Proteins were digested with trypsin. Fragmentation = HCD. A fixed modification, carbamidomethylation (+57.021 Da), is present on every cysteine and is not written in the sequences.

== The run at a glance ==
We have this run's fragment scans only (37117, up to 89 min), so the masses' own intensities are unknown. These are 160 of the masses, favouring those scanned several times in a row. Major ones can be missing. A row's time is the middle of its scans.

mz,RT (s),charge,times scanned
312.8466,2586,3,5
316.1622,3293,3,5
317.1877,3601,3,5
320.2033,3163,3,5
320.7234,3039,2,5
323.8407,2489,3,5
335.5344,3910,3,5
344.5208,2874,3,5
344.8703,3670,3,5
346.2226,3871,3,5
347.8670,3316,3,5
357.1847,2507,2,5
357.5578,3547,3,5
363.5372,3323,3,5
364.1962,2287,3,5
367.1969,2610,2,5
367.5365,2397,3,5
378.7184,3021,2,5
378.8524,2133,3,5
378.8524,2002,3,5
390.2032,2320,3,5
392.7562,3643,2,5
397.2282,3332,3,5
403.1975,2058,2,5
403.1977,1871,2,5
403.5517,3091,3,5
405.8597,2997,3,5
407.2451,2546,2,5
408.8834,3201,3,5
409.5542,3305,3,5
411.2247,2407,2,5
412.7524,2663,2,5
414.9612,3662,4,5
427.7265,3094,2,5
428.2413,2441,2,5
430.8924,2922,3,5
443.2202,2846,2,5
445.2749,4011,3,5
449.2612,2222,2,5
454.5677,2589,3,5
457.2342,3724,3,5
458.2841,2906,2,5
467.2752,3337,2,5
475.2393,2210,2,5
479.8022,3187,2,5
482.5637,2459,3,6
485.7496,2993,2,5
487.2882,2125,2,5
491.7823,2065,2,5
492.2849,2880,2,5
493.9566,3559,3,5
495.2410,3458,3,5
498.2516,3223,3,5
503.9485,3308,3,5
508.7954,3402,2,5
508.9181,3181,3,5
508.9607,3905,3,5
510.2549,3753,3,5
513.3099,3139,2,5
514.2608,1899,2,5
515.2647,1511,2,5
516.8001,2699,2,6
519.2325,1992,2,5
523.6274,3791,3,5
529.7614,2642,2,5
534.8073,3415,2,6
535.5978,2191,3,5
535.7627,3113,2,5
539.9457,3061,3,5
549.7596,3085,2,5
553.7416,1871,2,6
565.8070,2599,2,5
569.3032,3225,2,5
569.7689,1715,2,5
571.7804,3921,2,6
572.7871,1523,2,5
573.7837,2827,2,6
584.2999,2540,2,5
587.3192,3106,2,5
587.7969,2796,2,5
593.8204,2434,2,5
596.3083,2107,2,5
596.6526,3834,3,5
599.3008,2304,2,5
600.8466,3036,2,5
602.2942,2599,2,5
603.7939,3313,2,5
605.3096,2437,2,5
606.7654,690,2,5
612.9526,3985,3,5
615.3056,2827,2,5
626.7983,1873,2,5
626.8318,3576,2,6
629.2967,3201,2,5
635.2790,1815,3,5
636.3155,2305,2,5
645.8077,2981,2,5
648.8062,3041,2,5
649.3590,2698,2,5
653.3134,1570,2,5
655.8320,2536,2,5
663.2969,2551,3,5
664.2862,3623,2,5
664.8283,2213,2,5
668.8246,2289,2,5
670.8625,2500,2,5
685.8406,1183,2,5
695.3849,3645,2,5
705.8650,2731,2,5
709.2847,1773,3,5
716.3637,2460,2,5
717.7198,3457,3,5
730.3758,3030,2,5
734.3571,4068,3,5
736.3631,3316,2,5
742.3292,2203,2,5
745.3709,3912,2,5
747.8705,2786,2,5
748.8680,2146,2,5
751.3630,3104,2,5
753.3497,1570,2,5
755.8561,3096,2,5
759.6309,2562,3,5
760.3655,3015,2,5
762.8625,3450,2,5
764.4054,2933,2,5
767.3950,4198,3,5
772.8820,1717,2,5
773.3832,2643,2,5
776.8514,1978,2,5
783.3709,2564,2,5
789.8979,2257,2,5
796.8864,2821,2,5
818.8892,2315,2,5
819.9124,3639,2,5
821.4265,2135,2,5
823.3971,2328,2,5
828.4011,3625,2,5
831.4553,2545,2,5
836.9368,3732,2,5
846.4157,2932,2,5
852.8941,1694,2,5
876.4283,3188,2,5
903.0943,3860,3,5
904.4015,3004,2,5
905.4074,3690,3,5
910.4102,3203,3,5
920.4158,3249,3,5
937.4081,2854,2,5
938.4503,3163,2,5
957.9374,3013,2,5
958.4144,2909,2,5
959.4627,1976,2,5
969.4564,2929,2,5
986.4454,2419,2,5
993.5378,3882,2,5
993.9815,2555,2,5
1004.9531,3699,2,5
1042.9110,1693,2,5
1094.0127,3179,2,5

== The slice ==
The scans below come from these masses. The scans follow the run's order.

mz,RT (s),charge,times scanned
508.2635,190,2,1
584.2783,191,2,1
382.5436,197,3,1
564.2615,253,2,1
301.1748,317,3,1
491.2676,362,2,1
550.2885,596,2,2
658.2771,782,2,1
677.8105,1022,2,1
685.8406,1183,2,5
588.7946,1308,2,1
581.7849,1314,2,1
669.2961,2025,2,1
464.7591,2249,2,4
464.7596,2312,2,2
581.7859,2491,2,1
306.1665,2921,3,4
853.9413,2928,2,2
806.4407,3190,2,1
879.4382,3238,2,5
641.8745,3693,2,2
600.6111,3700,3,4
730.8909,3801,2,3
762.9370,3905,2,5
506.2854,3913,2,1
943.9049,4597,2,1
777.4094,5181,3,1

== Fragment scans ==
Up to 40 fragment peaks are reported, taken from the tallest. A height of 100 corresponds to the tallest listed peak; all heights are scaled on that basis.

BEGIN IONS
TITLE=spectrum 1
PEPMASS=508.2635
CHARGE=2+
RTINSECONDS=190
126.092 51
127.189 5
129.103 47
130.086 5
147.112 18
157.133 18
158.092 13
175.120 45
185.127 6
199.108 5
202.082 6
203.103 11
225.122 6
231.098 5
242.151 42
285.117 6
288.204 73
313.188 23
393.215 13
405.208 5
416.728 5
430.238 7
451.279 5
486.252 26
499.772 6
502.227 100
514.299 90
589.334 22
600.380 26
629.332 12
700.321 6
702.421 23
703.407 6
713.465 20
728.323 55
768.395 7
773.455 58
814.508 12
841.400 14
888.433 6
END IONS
Explained peaks: 158.092: y1-NH3 | 175.120: y1 | 203.103: a2 | 231.098: b2 | 288.204: y2 | 393.215: y6++ | 502.227: b4 | 514.299: y4 | 629.332: y5 | 728.323: b6 | 768.395: y6-NH3 | 841.400: b7
Match: TERDPELR
Match confidence: 0.95

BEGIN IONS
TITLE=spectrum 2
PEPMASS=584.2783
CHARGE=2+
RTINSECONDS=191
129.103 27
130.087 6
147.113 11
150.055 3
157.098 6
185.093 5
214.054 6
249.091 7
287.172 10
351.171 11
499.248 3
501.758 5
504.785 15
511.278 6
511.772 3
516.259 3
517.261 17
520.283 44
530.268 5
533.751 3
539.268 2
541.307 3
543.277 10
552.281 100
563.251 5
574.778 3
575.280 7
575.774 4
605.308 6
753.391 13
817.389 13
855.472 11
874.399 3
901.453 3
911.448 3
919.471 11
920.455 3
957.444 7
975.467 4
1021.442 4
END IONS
Explained peaks: 129.103: y1-H2O | 130.087: y1-NH3 | 147.113: y1 | 185.093: b2-CH4SO | 249.091: b2 | 287.172: y3-CH4SO | 351.171: y3 | 501.758: y9-CH4SO++ | 533.751: y9++ | 541.307: b5-CH4SO | 552.281: precursor-CH4SO++ | 563.251: y5 | 575.280: precursor-H2O++ | 575.774: precursor-NH3++ | 605.308: b5 | 753.391: b7-CH4SO | 817.389: b7 | 855.472: y8-CH4SO | 901.453: y8-H2O | 919.471: y8 | 957.444: b9-CH4SO | 1021.442: b9
Match: TM[Oxidation]SLRPDGM[Oxidation]K
Match confidence: 0.99

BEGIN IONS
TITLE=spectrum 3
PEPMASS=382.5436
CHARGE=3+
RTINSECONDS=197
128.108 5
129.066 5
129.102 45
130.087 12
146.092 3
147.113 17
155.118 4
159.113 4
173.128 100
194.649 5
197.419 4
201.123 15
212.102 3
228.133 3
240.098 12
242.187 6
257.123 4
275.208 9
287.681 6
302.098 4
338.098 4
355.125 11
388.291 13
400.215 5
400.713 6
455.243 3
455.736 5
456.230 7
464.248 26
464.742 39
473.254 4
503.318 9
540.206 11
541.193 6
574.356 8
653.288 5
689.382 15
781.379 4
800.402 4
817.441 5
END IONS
Explained peaks: 129.102: y1-H2O | 130.087: y1-NH3 | 147.113: y1 | 173.128: a2 | 194.649: y3++ | 201.123: b2 | 228.133: int. VQ | 242.187: int. LK | 257.123: int. QQ | 275.208: y2 | 287.681: y5++ | 302.098: int. DAD | 388.291: y3 | 400.215: y7-H2O++ | 400.713: y7-NH3++ | 464.248: y8-H2O++ | 464.742: y8-NH3++ | 473.254: y8++ | 503.318: y4 | 574.356: y5 | 689.382: y6 | 817.441: y7
Match: TVQQDADLKK
Match confidence: 0.99

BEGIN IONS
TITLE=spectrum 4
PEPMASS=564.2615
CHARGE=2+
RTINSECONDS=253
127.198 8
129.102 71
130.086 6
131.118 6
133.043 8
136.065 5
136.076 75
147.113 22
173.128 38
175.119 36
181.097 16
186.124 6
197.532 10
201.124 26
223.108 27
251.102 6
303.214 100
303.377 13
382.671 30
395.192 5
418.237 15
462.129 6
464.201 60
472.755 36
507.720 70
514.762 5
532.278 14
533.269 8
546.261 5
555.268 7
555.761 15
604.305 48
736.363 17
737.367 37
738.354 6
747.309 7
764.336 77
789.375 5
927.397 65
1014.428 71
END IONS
Explained peaks: 133.043: immonium C(cam) | 136.076: immonium Y | 173.128: a2 | 175.119: y1 | 201.124: b2 | 223.108: int. SY-CO | 251.102: int. SY | 303.214: y2 | 382.671: y6++ | 418.237: y3 | 462.129: int. CADD | 464.201: y7++ | 507.720: y8++ | 533.269: y4 | 604.305: y5 | 747.309: y6-NH3 | 764.336: y6 | 927.397: y7 | 1014.428: y8
Match: ISYCADDKR
Match confidence: 0.99

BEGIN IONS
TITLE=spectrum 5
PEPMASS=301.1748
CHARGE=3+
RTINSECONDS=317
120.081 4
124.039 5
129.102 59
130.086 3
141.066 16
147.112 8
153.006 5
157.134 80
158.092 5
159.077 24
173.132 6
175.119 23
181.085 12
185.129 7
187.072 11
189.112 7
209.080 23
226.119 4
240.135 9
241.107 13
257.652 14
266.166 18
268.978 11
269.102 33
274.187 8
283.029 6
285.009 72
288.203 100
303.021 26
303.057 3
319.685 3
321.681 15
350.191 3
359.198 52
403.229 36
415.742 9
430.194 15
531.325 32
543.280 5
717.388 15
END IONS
Explained peaks: 157.134: a2 | 158.092: y1-NH3 | 159.077: int. GE-CO | 175.119: y1 | 185.129: b2 | 187.072: int. GE | 257.652: y4-NH3++ | 266.166: y4++ | 288.203: y2 | 321.681: y5-H2O++ | 350.191: y6-H2O++ | 359.198: y6++ | 403.229: y3 | 415.742: y7++ | 430.194: int. GEKD | 531.325: y4 | 717.388: y6
Match: AIGEKDLR
Match confidence: 0.99

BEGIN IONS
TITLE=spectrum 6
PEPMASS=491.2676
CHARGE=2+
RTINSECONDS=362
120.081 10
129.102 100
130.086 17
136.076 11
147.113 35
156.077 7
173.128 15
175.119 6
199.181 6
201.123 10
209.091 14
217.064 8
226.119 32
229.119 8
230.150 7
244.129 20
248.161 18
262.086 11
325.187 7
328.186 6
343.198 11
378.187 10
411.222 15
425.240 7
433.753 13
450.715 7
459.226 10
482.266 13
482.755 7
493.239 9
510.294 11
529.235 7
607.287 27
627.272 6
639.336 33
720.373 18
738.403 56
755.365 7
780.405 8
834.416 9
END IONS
Explained peaks: 129.102: y1-H2O | 130.086: y1-NH3 | 136.076: immonium Y | 147.113: y1 | 201.123: int. VE-CO | 226.119: b2-H2O | 229.119: int. VE | 230.150: y2-H2O | 244.129: b2 | 248.161: y2 | 325.187: b3-H2O | 328.186: int. VEV | 343.198: b3 | 411.222: y3 | 425.240: y7-NH3++ | 433.753: y7++ | 482.266: precursor-H2O++ | 482.755: precursor-NH3++ | 510.294: y4 | 639.336: y5 | 738.403: y6
Match: DKVEVYTK
Match confidence: 0.99

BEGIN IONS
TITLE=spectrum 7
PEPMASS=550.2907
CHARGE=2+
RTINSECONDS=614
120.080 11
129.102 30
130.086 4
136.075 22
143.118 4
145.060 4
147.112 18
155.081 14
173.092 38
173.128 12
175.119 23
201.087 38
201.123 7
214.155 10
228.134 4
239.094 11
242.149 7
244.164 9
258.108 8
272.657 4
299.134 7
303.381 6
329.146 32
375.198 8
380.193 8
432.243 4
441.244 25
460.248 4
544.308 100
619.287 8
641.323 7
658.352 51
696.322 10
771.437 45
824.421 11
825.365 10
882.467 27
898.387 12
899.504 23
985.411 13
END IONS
Explained peaks: 129.102: y1-H2O | 130.086: y1-NH3 | 145.060: int. GS | 147.112: y1 | 155.081: int. PG | 173.092: a2 | 201.087: b2 | 214.155: int. QL-CO | 228.134: int. LN | 242.149: int. QL | 258.108: int. EQ | 272.657: y6++ | 299.134: int. PGGS | 329.146: b3 | 441.244: y9-H2O++ | 544.308: y6 | 641.323: y7-NH3 | 658.352: y7 | 771.437: y8 | 882.467: y9-NH3
Match: AEQLNPGGSVK
Match confidence: 0.99

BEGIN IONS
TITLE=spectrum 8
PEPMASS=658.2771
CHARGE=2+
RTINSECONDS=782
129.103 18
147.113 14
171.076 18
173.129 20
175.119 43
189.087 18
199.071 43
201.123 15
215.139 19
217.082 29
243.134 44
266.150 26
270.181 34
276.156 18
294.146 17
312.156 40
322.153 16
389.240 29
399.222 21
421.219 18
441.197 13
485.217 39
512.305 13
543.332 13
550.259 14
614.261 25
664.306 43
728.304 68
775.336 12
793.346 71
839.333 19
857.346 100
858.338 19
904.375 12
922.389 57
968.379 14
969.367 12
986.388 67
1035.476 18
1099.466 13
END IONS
Explained peaks: 173.129: int. SL-CO | 175.119: y1 | 189.087: a2 | 199.071: b2-H2O | 201.123: int. SL | 215.139: int. LE-CO | 217.082: b2 | 243.134: int. LE | 312.156: b3-H2O | 322.153: y2 | 421.219: y3-CH4SO | 441.197: b4-H2O | 485.217: y3 | 550.259: y4-CH4SO | 614.261: y4 | 664.306: y5-CH4SO | 728.304: y5 | 793.346: y6-CH4SO | 839.333: y6-H2O | 857.346: y6 | 922.389: y7-CH4SO | 968.379: y7-H2O | 969.367: y7-NH3 | 986.388: y7 | 1035.476: y8-CH4SO | 1099.466: y8
Match: ESLEENEYM[Oxidation]R
Match confidence: 0.99

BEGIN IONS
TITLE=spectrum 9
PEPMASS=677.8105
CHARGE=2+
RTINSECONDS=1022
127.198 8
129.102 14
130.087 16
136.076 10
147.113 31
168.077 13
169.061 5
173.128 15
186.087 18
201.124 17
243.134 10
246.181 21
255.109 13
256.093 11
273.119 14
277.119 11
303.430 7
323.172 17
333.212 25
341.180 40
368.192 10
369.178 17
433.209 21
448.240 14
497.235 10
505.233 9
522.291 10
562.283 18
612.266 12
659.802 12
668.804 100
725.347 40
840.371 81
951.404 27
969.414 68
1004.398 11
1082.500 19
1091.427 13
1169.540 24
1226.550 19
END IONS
Explained peaks: 129.102: y1-H2O | 130.087: y1-NH3 | 136.076: immonium Y | 147.113: y1 | 168.077: b2-H2O | 169.061: b2-NH3 | 173.128: int. SL-CO | 186.087: b2 | 201.124: int. SL | 243.134: int. LE | 246.181: y2 | 255.109: b3-H2O | 256.093: b3-NH3 | 273.119: b3 | 333.212: y3 | 368.192: b4-H2O | 369.178: b4-NH3 | 448.240: y4 | 497.235: b5-H2O | 562.283: y5 | 612.266: b6-H2O | 668.804: precursor-H2O++ | 725.347: y6 | 840.371: y7 | 951.404: y8-H2O | 969.414: y8 | 1004.398: b9-H2O | 1082.500: y9 | 1091.427: b10-H2O | 1169.540: y10 | 1226.550: y11
Match: QGSLEDYNDSVK
Match confidence: 0.99

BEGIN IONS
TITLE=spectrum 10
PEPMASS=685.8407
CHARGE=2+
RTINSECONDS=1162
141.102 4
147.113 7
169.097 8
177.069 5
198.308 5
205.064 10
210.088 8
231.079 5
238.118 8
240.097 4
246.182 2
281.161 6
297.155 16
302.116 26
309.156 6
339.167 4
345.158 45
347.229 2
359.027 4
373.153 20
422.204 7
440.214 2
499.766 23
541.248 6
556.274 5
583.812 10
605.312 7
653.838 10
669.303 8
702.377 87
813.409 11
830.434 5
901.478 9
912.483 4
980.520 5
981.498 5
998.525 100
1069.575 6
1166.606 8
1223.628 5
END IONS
Explained peaks: 141.102: int. PA-CO | 147.113: y1 | 169.097: int. PA | 177.069: a2 | 205.064: b2 | 238.118: b3-CH4SO | 246.182: y2 | 297.155: int. PAQ | 302.116: b3 | 309.156: b4-CH4SO | 345.158: a4 | 373.153: b4 | 499.766: y10++ | 541.248: b6 | 556.274: int. PGTSNV | 583.812: y12++ | 653.838: precursor-CH4SO++ | 669.303: b7 | 702.377: y7 | 813.409: y8-NH3 | 830.434: y8 | 901.478: y9 | 980.520: y10-H2O | 981.498: y10-NH3 | 998.525: y10 | 1069.575: y11 | 1166.606: y12 | 1223.628: y13
Match: M[Oxidation]GPAPAQPGTSNVK
Match confidence: 0.99

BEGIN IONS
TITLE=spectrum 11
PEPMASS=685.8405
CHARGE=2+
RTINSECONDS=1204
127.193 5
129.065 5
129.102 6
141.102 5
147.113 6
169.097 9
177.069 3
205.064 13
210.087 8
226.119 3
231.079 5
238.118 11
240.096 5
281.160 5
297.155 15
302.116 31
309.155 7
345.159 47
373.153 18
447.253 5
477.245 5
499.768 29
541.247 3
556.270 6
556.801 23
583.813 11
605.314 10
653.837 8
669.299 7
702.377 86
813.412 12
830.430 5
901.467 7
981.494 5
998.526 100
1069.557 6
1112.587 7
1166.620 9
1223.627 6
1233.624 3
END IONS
The same precursor as scan 10. Recurring here: scan 10's y8, y9, y10, y10++, y11, y12, y12++ and y13.
Explained peaks: 129.102: y1-H2O | 141.102: int. PA-CO | 147.113: y1 | 169.097: int. PA | 177.069: a2 | 205.064: b2 | 226.119: int. QP | 238.118: b3-CH4SO | 297.155: int. PAQ | 302.116: b3 | 309.155: b4-CH4SO | 345.159: a4 | 373.153: b4 | 447.253: y4 | 477.245: b6-CH4SO | 499.768: y10++ | 541.247: b6 | 556.270: int. PGTSNV | 583.813: y12++ | 605.314: y6 | 653.837: precursor-CH4SO++ | 669.299: b7 | 702.377: y7 | 813.412: y8-NH3 | 830.430: y8 | 901.467: y9 | 981.494: y10-NH3 | 998.526: y10 | 1069.557: y11 | 1166.620: y12 | 1223.627: y13
Match: M[Oxidation]GPAPAQPGTSNVK
Match confidence: 0.99

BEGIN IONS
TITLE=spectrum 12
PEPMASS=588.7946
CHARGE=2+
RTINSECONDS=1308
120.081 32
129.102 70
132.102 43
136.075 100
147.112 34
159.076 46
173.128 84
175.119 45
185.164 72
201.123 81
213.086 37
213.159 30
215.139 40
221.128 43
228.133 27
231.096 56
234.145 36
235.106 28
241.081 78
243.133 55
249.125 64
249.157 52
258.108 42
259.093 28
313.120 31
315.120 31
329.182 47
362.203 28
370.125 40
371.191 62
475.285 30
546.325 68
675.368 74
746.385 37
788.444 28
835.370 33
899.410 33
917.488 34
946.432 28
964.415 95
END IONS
Explained peaks: 129.102: y1-H2O | 147.112: y1 | 231.096: a2 | 234.145: y2 | 241.081: b2-H2O | 259.093: b2 | 329.182: y6-H2O++ | 362.203: y3 | 370.125: b3-H2O | 475.285: y4 | 546.325: y5 | 675.368: y6 | 788.444: y7 | 917.488: y8
Match: EEELEALQSK selected as M+1
Match confidence: 0.99

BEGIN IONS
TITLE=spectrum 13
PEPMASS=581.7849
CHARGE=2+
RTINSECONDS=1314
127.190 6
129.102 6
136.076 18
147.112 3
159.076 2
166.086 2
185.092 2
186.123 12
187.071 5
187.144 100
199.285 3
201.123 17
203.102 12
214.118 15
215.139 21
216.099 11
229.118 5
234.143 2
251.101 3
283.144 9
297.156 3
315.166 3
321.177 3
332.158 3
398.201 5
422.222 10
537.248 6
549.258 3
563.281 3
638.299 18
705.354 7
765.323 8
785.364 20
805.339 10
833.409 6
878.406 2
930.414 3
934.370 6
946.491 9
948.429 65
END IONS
Explained peaks: 129.102: y1-H2O | 136.076: immonium Y | 147.112: y1 | 187.144: a2 | 215.139: b2 | 234.143: y2 | 321.177: y3 | 422.222: y4 | 537.248: y5 | 638.299: y6 | 785.364: y7 | 930.414: y8-H2O | 948.429: y8
Match: TIYFTDTSSK
Match confidence: 0.99

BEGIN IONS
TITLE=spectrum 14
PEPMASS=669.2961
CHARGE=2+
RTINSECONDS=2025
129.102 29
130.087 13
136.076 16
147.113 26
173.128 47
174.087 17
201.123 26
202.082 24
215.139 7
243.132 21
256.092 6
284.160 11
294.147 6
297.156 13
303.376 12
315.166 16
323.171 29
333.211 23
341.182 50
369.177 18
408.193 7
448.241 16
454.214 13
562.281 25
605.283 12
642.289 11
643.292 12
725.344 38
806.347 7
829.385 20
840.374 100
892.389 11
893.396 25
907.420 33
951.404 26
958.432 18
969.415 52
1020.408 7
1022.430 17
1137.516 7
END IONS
Relative to scan 9, this peptide measures about 17.03 Da lighter. The peaks in common include scan 9's y1, y3, y4, y5, y6, y7 and y8. Moved by the same mass: scan 9's b3 to 256.092.
Explained peaks: 129.102: y1-H2O | 130.087: y1-NH3 | 136.076: immonium Y | 147.113: y1 | 173.128: int. SL-CO | 201.123: int. SL | 215.139: int. LE-CO | 243.132: int. LE | 256.092: b3 | 333.211: y3 | 341.182: a4 | 369.177: b4 | 448.241: y4 | 562.281: y5 | 725.344: y6 | 840.374: y7 | 951.404: y8-H2O | 969.415: y8
Match: [Gln->pyro-Glu]-QGSLEDYNDSVK
Match confidence: 0.99
Probably mixed in: NSLESYAYNM[Oxidation]K (2+, m/z 668.30): 202.082: b2 | 294.147: y2 | 315.166: b3 | 408.193: y3 | 642.289: y5 | 892.389: y7

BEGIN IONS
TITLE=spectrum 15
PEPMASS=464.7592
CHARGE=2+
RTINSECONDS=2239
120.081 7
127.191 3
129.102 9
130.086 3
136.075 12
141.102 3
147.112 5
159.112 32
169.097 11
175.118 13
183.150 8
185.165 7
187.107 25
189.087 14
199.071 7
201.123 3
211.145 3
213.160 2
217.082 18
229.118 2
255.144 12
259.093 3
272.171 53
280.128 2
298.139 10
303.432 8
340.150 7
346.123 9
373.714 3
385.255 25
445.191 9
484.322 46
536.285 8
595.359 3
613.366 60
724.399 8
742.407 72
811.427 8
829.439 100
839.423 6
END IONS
Explained peaks: 159.112: a2 | 169.097: b2-H2O | 175.118: y1 | 183.150: int. LP-CO | 185.165: int. VL-CO | 187.107: b2 | 189.087: int. SE-CO | 199.071: int. SE-H2O | 201.123: int. EV-CO | 211.145: int. LP | 213.160: int. VL | 217.082: int. SE | 229.118: int. EV | 255.144: y2-NH3 | 259.093: int. EE | 272.171: y2 | 298.139: b3-H2O | 346.123: int. SEE | 385.255: y3 | 445.191: b4 | 484.322: y4 | 595.359: y5-H2O | 613.366: y5 | 724.399: y6-H2O | 742.407: y6 | 811.427: y7-H2O | 829.439: y7
Match: VSEEVLPR
Match confidence: 0.50
Next best: VSEEVIPR, probability 0.50
I/L variants: identical fragment masses.

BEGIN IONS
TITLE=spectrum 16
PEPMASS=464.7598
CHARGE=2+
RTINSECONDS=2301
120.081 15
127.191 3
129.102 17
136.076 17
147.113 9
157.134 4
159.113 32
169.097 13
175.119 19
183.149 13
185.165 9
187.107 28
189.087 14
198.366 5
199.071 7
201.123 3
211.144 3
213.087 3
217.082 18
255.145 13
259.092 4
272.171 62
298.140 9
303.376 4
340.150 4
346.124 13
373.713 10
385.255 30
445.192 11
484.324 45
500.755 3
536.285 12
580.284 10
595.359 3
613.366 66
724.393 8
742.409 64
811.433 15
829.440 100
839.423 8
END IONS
Explained peaks: 159.113: a2 | 169.097: b2-H2O | 175.119: y1 | 183.149: int. LP-CO | 187.107: b2 | 189.087: int. SE-CO | 199.071: int. SE-H2O | 211.144: int. LP | 217.082: int. SE | 255.145: y2-NH3 | 259.092: int. EE | 272.171: y2 | 298.140: b3-H2O | 346.124: int. SEE | 385.255: y3 | 445.192: b4 | 484.324: y4 | 595.359: y5-H2O | 613.366: y5 | 724.393: y6-H2O | 742.409: y6 | 811.433: y7-H2O | 829.440: y7
Match: VSEEVLPR
Match confidence: 0.50
Next best: VSEEVIPR, probability 0.50
I/L variants: identical fragment masses.

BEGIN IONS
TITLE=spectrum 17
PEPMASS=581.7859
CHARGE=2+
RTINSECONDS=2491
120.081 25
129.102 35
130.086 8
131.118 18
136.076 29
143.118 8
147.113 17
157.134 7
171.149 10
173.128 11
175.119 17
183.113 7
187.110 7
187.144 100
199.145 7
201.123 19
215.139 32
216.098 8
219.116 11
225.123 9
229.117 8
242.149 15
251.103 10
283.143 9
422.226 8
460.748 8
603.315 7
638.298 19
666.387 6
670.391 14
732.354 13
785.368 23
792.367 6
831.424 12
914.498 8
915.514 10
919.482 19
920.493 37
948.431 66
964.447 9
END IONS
The same precursor as scan 13, but 20 min later. The peaks in common include scan 13's b2, y1, y4, y6, y7 and y8.
Explained peaks: 120.081: immonium F | 129.102: y1-H2O | 130.086: y1-NH3 | 136.076: immonium Y | 147.113: y1 | 187.144: a2 | 215.139: b2 | 422.226: y4 | 638.298: y6 | 785.368: y7 | 948.431: y8
Match: TIYFTDTSSK
Match confidence: 0.99

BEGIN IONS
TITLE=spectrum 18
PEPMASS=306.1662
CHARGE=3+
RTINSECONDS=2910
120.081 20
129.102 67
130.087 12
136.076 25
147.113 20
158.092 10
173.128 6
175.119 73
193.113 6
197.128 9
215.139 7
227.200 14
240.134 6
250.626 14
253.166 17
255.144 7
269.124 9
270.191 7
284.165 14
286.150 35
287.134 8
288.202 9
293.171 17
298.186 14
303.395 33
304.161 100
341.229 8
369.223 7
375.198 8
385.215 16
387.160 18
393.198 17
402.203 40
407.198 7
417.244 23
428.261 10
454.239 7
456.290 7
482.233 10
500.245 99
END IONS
Explained peaks: nothing assigned
Match: unassigned

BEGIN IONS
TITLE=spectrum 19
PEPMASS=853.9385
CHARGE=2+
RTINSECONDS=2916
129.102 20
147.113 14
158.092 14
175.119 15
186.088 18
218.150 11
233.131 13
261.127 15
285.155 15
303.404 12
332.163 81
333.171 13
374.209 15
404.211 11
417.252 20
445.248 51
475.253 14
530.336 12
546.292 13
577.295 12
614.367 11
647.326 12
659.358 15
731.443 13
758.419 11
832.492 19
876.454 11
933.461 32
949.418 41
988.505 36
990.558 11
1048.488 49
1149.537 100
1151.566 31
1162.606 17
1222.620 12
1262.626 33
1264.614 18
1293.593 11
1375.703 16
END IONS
Explained peaks: 129.102: y1-H2O | 147.113: y1 | 218.150: y2 | 233.131: int. M[Oxidation]L-CO | 261.127: int. M[Oxidation]L | 332.163: b3 | 374.209: int. M[Oxidation]LI | 404.211: y4 | 417.252: a4 | 445.248: b4 | 475.253: y5 | 546.292: y6 | 933.461: y10 | 1048.488: y11 | 1149.537: y12 | 1262.626: y13 | 1375.703: y14
Match: IAM[Oxidation]LITDGTQTAAADAK
Match confidence: 0.99

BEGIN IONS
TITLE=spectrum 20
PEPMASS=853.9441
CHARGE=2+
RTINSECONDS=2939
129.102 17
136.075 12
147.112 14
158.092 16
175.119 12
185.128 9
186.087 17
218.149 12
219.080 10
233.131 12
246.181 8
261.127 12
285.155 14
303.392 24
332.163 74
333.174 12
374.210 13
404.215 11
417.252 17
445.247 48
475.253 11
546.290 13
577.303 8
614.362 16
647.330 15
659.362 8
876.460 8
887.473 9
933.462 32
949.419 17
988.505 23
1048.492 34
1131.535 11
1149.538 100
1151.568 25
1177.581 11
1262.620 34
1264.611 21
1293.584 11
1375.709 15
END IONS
Same precursor as scan 19 and at about the same time. The peaks in common include that scan's y4, y5, y6, y10, y11, y12, y13 and y14.
Explained peaks: 129.102: y1-H2O | 147.112: y1 | 185.128: b2 | 218.149: y2 | 219.080: int. AM[Oxidation] | 233.131: int. M[Oxidation]L-CO | 261.127: int. M[Oxidation]L | 332.163: b3 | 333.174: y3 | 374.210: int. M[Oxidation]LI | 404.215: y4 | 417.252: a4 | 445.247: b4 | 475.253: y5 | 546.290: y6 | 647.330: y7 | 933.462: y10 | 1048.492: y11 | 1131.535: y12-H2O | 1149.538: y12 | 1262.620: y13 | 1375.709: y14
Match: IAM[Oxidation]LITDGTQTAAADAK
Match confidence: 0.90

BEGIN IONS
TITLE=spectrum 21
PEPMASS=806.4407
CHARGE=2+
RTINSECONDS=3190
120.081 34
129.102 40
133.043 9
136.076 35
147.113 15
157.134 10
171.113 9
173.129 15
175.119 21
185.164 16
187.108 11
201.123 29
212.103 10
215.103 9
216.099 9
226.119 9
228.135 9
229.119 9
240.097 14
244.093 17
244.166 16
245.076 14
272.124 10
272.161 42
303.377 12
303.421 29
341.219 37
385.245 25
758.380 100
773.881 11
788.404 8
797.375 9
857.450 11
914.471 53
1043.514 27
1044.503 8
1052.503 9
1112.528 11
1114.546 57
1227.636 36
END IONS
Explained peaks: 171.113: int. VA | 173.129: a2 | 175.119: y1 | 201.123: b2 | 244.166: a3 | 272.161: b3 | 385.245: b4 | 758.380: y6 | 857.450: y7 | 914.471: y8 | 1043.514: y9 | 1114.546: y10 | 1227.636: y11
Match: TVAIIAEGVPEQQTR
Match confidence: 0.99

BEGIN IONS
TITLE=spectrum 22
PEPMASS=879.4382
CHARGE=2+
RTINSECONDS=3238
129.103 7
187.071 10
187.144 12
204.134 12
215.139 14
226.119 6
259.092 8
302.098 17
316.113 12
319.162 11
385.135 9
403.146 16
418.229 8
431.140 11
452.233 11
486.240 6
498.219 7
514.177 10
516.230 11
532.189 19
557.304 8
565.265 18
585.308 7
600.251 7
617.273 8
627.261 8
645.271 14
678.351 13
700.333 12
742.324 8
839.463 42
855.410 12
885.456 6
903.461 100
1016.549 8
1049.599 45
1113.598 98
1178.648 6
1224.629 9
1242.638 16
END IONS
Explained peaks: 129.103: y1-H2O | 187.071: int. GE | 187.144: a2 | 204.134: y2 | 215.139: b2 | 226.119: int. PQ | 259.092: int. EE | 302.098: int. DGE | 316.113: int. GEE | 319.162: y3 | 403.146: int. TDGE | 418.229: y4 | 431.140: int. DGEE | 452.233: y8++ | 486.240: int. PQIM[Oxidation] | 498.219: b5-H2O | 516.230: b5 | 557.304: y10++ | 565.265: y5 | 585.308: int. PQIM[Oxidation]V | 617.273: a6 | 627.261: b6-H2O | 645.271: b6 | 678.351: y6 | 700.333: int. PQIM[Oxidation]VD | 742.324: b7 | 839.463: y8-CH4SO | 855.410: b8 | 885.456: y8-H2O | 903.461: y8 | 1016.549: y9 | 1049.599: y10-CH4SO | 1113.598: y10 | 1178.648: y11-CH4SO | 1224.629: y11-H2O | 1242.638: y11
Match: ITDGEEPLPQIM[Oxidation]VDGK
Match confidence: 0.99

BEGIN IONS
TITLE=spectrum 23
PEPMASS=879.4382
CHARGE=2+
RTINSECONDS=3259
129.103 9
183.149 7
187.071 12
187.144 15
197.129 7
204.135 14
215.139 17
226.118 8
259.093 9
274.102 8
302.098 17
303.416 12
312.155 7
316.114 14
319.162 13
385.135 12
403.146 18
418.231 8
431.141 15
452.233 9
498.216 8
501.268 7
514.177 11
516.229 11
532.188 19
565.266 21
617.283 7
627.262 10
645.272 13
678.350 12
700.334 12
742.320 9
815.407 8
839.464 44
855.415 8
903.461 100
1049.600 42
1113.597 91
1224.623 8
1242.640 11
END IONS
The same precursor as scan 22 and at about the same time. The peaks in common include scan 22's y3, y4, y5, y6, y8, y8++, y10 and y11.
Explained peaks: 129.103: y1-H2O | 187.071: int. GE | 187.144: a2 | 197.129: b2-H2O | 204.135: y2 | 215.139: b2 | 226.118: int. PQ | 259.093: int. EE | 274.102: int. TDG | 302.098: int. DGE | 312.155: b3-H2O | 316.114: int. GEE | 319.162: y3 | 403.146: int. TDGE | 418.231: y4 | 431.141: int. DGEE | 452.233: y8++ | 498.216: b5-H2O | 501.268: y5-CH4SO | 516.229: b5 | 565.266: y5 | 627.262: b6-H2O | 645.272: b6 | 678.350: y6 | 700.334: int. PQIM[Oxidation]VD | 742.320: b7 | 839.464: y8-CH4SO | 855.415: b8 | 903.461: y8 | 1049.600: y10-CH4SO | 1113.597: y10 | 1224.623: y11-H2O | 1242.640: y11
Match: ITDGEEPLPQIM[Oxidation]VDGK
Match confidence: 0.99

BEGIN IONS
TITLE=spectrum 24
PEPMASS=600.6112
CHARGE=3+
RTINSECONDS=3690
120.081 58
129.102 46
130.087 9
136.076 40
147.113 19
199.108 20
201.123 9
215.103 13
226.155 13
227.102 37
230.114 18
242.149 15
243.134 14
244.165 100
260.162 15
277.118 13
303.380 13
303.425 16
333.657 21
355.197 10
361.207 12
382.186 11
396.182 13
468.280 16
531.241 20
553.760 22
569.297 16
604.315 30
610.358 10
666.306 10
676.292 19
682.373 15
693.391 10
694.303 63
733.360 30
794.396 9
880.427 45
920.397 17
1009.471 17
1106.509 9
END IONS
Explained peaks: 120.081: immonium F | 129.102: y1-H2O | 130.087: y1-NH3 | 136.076: immonium Y | 147.113: y1 | 199.108: int. PE-CO | 201.123: int. SI | 226.155: y2-H2O | 227.102: int. PE | 244.165: y2 | 277.118: int. EF | 396.182: b7++ | 531.241: b5 | 553.760: y9++ | 604.315: y5 | 666.306: a6 | 676.292: b6-H2O | 694.303: b6 | 733.360: y6 | 880.427: y7 | 920.397: b8 | 1009.471: y8 | 1106.509: y9
Match: GSKEEYPEFECSIPK
Match confidence: 0.99

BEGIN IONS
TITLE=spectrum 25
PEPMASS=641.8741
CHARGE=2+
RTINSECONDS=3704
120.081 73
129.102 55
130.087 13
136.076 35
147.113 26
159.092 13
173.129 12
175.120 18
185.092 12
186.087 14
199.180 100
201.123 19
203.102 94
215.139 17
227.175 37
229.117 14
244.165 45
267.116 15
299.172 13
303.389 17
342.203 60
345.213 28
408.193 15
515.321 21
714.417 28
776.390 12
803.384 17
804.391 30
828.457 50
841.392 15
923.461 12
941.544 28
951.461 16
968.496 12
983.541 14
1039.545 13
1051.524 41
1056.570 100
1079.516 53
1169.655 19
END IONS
Explained peaks: 129.102: y1-H2O | 130.087: y1-NH3 | 147.113: y1 | 186.087: int. NA | 199.180: a2 | 201.123: int. LD-CO | 215.139: int. LT | 227.175: b2 | 229.117: int. LD | 244.165: y2 | 299.172: int. LNA | 342.203: b3 | 345.213: y3 | 515.321: y5 | 714.417: y7 | 828.457: y8 | 941.544: y9 | 1039.545: y10-NH3 | 1056.570: y10 | 1169.655: y11
Match: ILDLNAQGLTPK
Match confidence: 0.99

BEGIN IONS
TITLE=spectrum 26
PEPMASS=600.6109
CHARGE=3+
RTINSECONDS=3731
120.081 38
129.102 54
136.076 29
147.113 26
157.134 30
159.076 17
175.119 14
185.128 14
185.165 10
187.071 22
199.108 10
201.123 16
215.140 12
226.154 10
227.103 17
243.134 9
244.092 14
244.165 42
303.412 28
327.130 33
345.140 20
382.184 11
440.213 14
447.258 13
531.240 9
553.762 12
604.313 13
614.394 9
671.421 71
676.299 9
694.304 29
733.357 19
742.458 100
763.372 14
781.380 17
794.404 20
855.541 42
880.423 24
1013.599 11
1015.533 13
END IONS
The same precursor as scan 24. Shared peaks include scan 24's b5, b6, y1, y2, y5, y6, y7 and y9++.
Explained peaks: 120.081: immonium F | 129.102: y1-H2O | 136.076: immonium Y | 147.113: y1 | 226.154: y2-H2O | 244.165: y2 | 531.240: b5 | 553.762: y9++ | 604.313: y5 | 676.299: b6-H2O | 694.304: b6 | 733.357: y6 | 880.423: y7
Match: GSKEEYPEFECSIPK
Match confidence: 0.99

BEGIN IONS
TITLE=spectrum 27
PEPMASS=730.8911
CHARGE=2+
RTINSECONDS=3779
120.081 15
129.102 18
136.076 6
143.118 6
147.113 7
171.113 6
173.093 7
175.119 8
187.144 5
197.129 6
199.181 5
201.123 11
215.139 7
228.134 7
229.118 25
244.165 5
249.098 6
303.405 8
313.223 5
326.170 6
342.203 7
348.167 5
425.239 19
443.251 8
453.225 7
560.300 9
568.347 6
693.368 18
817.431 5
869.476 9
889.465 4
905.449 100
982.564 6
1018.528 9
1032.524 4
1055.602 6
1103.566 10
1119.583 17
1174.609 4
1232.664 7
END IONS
Explained peaks: 136.076: immonium Y | 175.119: y1 | 187.144: int. LT-CO | 197.129: int. LT-H2O | 201.123: a2 | 215.139: int. LT | 228.134: int. NL | 229.118: b2 | 326.170: int. IPD | 342.203: b3 | 425.239: b4-H2O | 443.251: b4 | 453.225: y7++ | 693.368: y5 | 905.449: y7 | 1018.528: y8 | 1119.583: y9 | 1232.664: y10
Match: VELTIPDYNLQR
Match confidence: 0.85
Next best: VELTLPDYNIQR, probability 0.10
I/L variants: identical fragment masses.

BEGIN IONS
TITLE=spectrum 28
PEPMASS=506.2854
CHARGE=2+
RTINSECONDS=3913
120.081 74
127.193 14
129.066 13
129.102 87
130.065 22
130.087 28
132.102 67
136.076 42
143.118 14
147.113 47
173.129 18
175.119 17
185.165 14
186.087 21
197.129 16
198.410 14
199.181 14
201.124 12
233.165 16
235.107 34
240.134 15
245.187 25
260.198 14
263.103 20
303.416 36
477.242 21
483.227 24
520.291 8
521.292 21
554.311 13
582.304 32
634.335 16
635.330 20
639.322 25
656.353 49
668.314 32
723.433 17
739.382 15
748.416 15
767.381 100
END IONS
Explained peaks: 132.102: y1 | 197.129: b2 | 240.134: int. PAA | 245.187: y2 | 554.311: a6 | 582.304: b6 | 639.322: b7 | 767.381: b8
Match: VPAAGWGQIL
Match confidence: 0.99

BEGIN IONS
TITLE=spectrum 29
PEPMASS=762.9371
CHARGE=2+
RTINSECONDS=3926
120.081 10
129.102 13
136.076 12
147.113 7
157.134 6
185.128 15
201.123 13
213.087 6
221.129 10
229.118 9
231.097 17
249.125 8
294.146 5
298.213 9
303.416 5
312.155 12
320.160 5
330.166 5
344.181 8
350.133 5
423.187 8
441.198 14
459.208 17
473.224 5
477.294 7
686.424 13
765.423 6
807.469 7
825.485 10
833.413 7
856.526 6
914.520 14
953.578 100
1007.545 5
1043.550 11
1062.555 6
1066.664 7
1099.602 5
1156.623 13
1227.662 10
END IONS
Explained peaks: 129.102: y1-H2O | 147.113: y1 | 157.134: a2 | 185.128: b2 | 298.213: b3 | 914.520: y8 | 1099.602: y11 | 1156.623: y12 | 1227.662: y13
Match: ALIAGGGAPEIEVSIK
Match confidence: 0.90

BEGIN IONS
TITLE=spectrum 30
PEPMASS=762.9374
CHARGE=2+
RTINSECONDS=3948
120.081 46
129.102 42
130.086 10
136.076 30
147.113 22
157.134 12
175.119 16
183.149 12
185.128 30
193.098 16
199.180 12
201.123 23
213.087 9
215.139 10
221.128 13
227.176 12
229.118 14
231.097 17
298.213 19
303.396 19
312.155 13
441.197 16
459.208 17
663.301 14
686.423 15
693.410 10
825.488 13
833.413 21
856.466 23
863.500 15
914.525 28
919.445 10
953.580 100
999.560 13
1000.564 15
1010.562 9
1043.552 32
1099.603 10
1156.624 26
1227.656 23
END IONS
The same precursor as scan 29 and at about the same time. The peaks in common include scan 29's b2, b3, y1, y8, y11, y12 and y13.
Explained peaks: 129.102: y1-H2O | 130.086: y1-NH3 | 147.113: y1 | 157.134: a2 | 185.128: b2 | 298.213: b3 | 914.525: y8 | 1099.603: y11 | 1156.624: y12 | 1227.656: y13
Match: ALIAGGGAPEIEVSIK
Match confidence: 0.90

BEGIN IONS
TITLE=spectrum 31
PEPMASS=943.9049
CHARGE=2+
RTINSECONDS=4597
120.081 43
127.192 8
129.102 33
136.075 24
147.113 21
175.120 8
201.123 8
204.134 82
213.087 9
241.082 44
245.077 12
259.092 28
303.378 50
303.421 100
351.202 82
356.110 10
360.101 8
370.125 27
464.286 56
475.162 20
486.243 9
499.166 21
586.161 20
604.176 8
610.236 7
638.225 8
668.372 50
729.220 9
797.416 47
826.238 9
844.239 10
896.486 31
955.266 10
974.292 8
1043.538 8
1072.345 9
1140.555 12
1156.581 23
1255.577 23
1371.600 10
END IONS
Explained peaks: 120.081: immonium F | 129.102: y1-H2O | 147.113: y1 | 204.134: y2 | 241.082: b2-NH3 | 245.077: int. ED | 259.092: int. EE | 351.202: y3 | 360.101: int. EDD | 370.125: b3-NH3 | 464.286: y4 | 499.166: b4-NH3 | 668.372: y6 | 729.220: b6-NH3 | 797.416: y7 | 844.239: b7-NH3 | 896.486: y8 | 1140.555: y10 | 1255.577: y11
Match: QEEEDDDEVEGFLFGK selected as M+1
Match confidence: 0.75
Next best: Q[Deamidated]EEEDDDEVEGFLFGK, probability 0.20
The extra dalton could be deamidation or an isotope peak.

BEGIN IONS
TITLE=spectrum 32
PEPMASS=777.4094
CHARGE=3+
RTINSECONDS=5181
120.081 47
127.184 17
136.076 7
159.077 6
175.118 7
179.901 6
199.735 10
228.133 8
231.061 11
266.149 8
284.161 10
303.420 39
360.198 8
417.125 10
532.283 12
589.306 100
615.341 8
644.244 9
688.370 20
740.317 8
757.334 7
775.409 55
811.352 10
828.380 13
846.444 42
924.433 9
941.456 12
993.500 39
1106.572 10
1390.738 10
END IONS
Explained peaks: 120.081: immonium F | 159.077: int. AS | 175.118: y1 | 228.133: int. LN | 231.061: b2 | 266.149: int. PSV-H2O | 284.161: int. PSV | 360.198: y3 | 417.125: b4 | 532.283: y5 | 589.306: y6 | 644.244: b6 | 688.370: y7 | 740.317: b7-NH3 | 757.334: b7 | 775.409: y8 | 811.352: b8-NH3 | 828.380: b8 | 846.444: y9 | 924.433: b9-NH3 | 941.456: b9 | 993.500: y10
Match: DDADLNLAIPSVLFASVGTAGQR
Match confidence: 0.99

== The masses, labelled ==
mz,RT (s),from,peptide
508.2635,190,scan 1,TERDPELR
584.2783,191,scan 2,TM[Oxidation]SLRPDGM[Oxidation]K
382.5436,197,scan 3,TVQQDADLKK
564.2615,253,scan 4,ISYCADDKR
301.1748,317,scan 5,AIGEKDLR
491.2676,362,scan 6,DKVEVYTK
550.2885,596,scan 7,AEQLNPGGSVK
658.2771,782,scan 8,ESLEENEYM[Oxidation]R
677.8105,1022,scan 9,QGSLEDYNDSVK
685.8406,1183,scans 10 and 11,M[Oxidation]GPAPAQPGTSNVK
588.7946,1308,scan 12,EEELEALQSK selected as M+1
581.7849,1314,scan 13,TIYFTDTSSK
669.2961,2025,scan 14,[Gln->pyro-Glu]-QGSLEDYNDSVK
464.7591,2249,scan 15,VSEEVLPR (I or L uncertain)
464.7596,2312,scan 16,VSEEVLPR (I or L uncertain)
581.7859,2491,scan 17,TIYFTDTSSK
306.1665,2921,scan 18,unlabelled
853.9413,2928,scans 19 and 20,IAM[Oxidation]LITDGTQTAAADAK
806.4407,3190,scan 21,TVAIIAEGVPEQQTR
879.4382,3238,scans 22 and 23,ITDGEEPLPQIM[Oxidation]VDGK
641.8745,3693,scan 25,ILDLNAQGLTPK
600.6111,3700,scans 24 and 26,GSKEEYPEFECSIPK
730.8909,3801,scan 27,VELTIPDYNLQR
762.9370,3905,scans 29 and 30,ALIAGGGAPEIEVSIK
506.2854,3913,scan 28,VPAAGWGQIL
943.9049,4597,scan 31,QEEEDDDEVEGFLFGK selected as M+1 (uncertain)
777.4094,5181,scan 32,DDADLNLAIPSVLFASVGTAGQR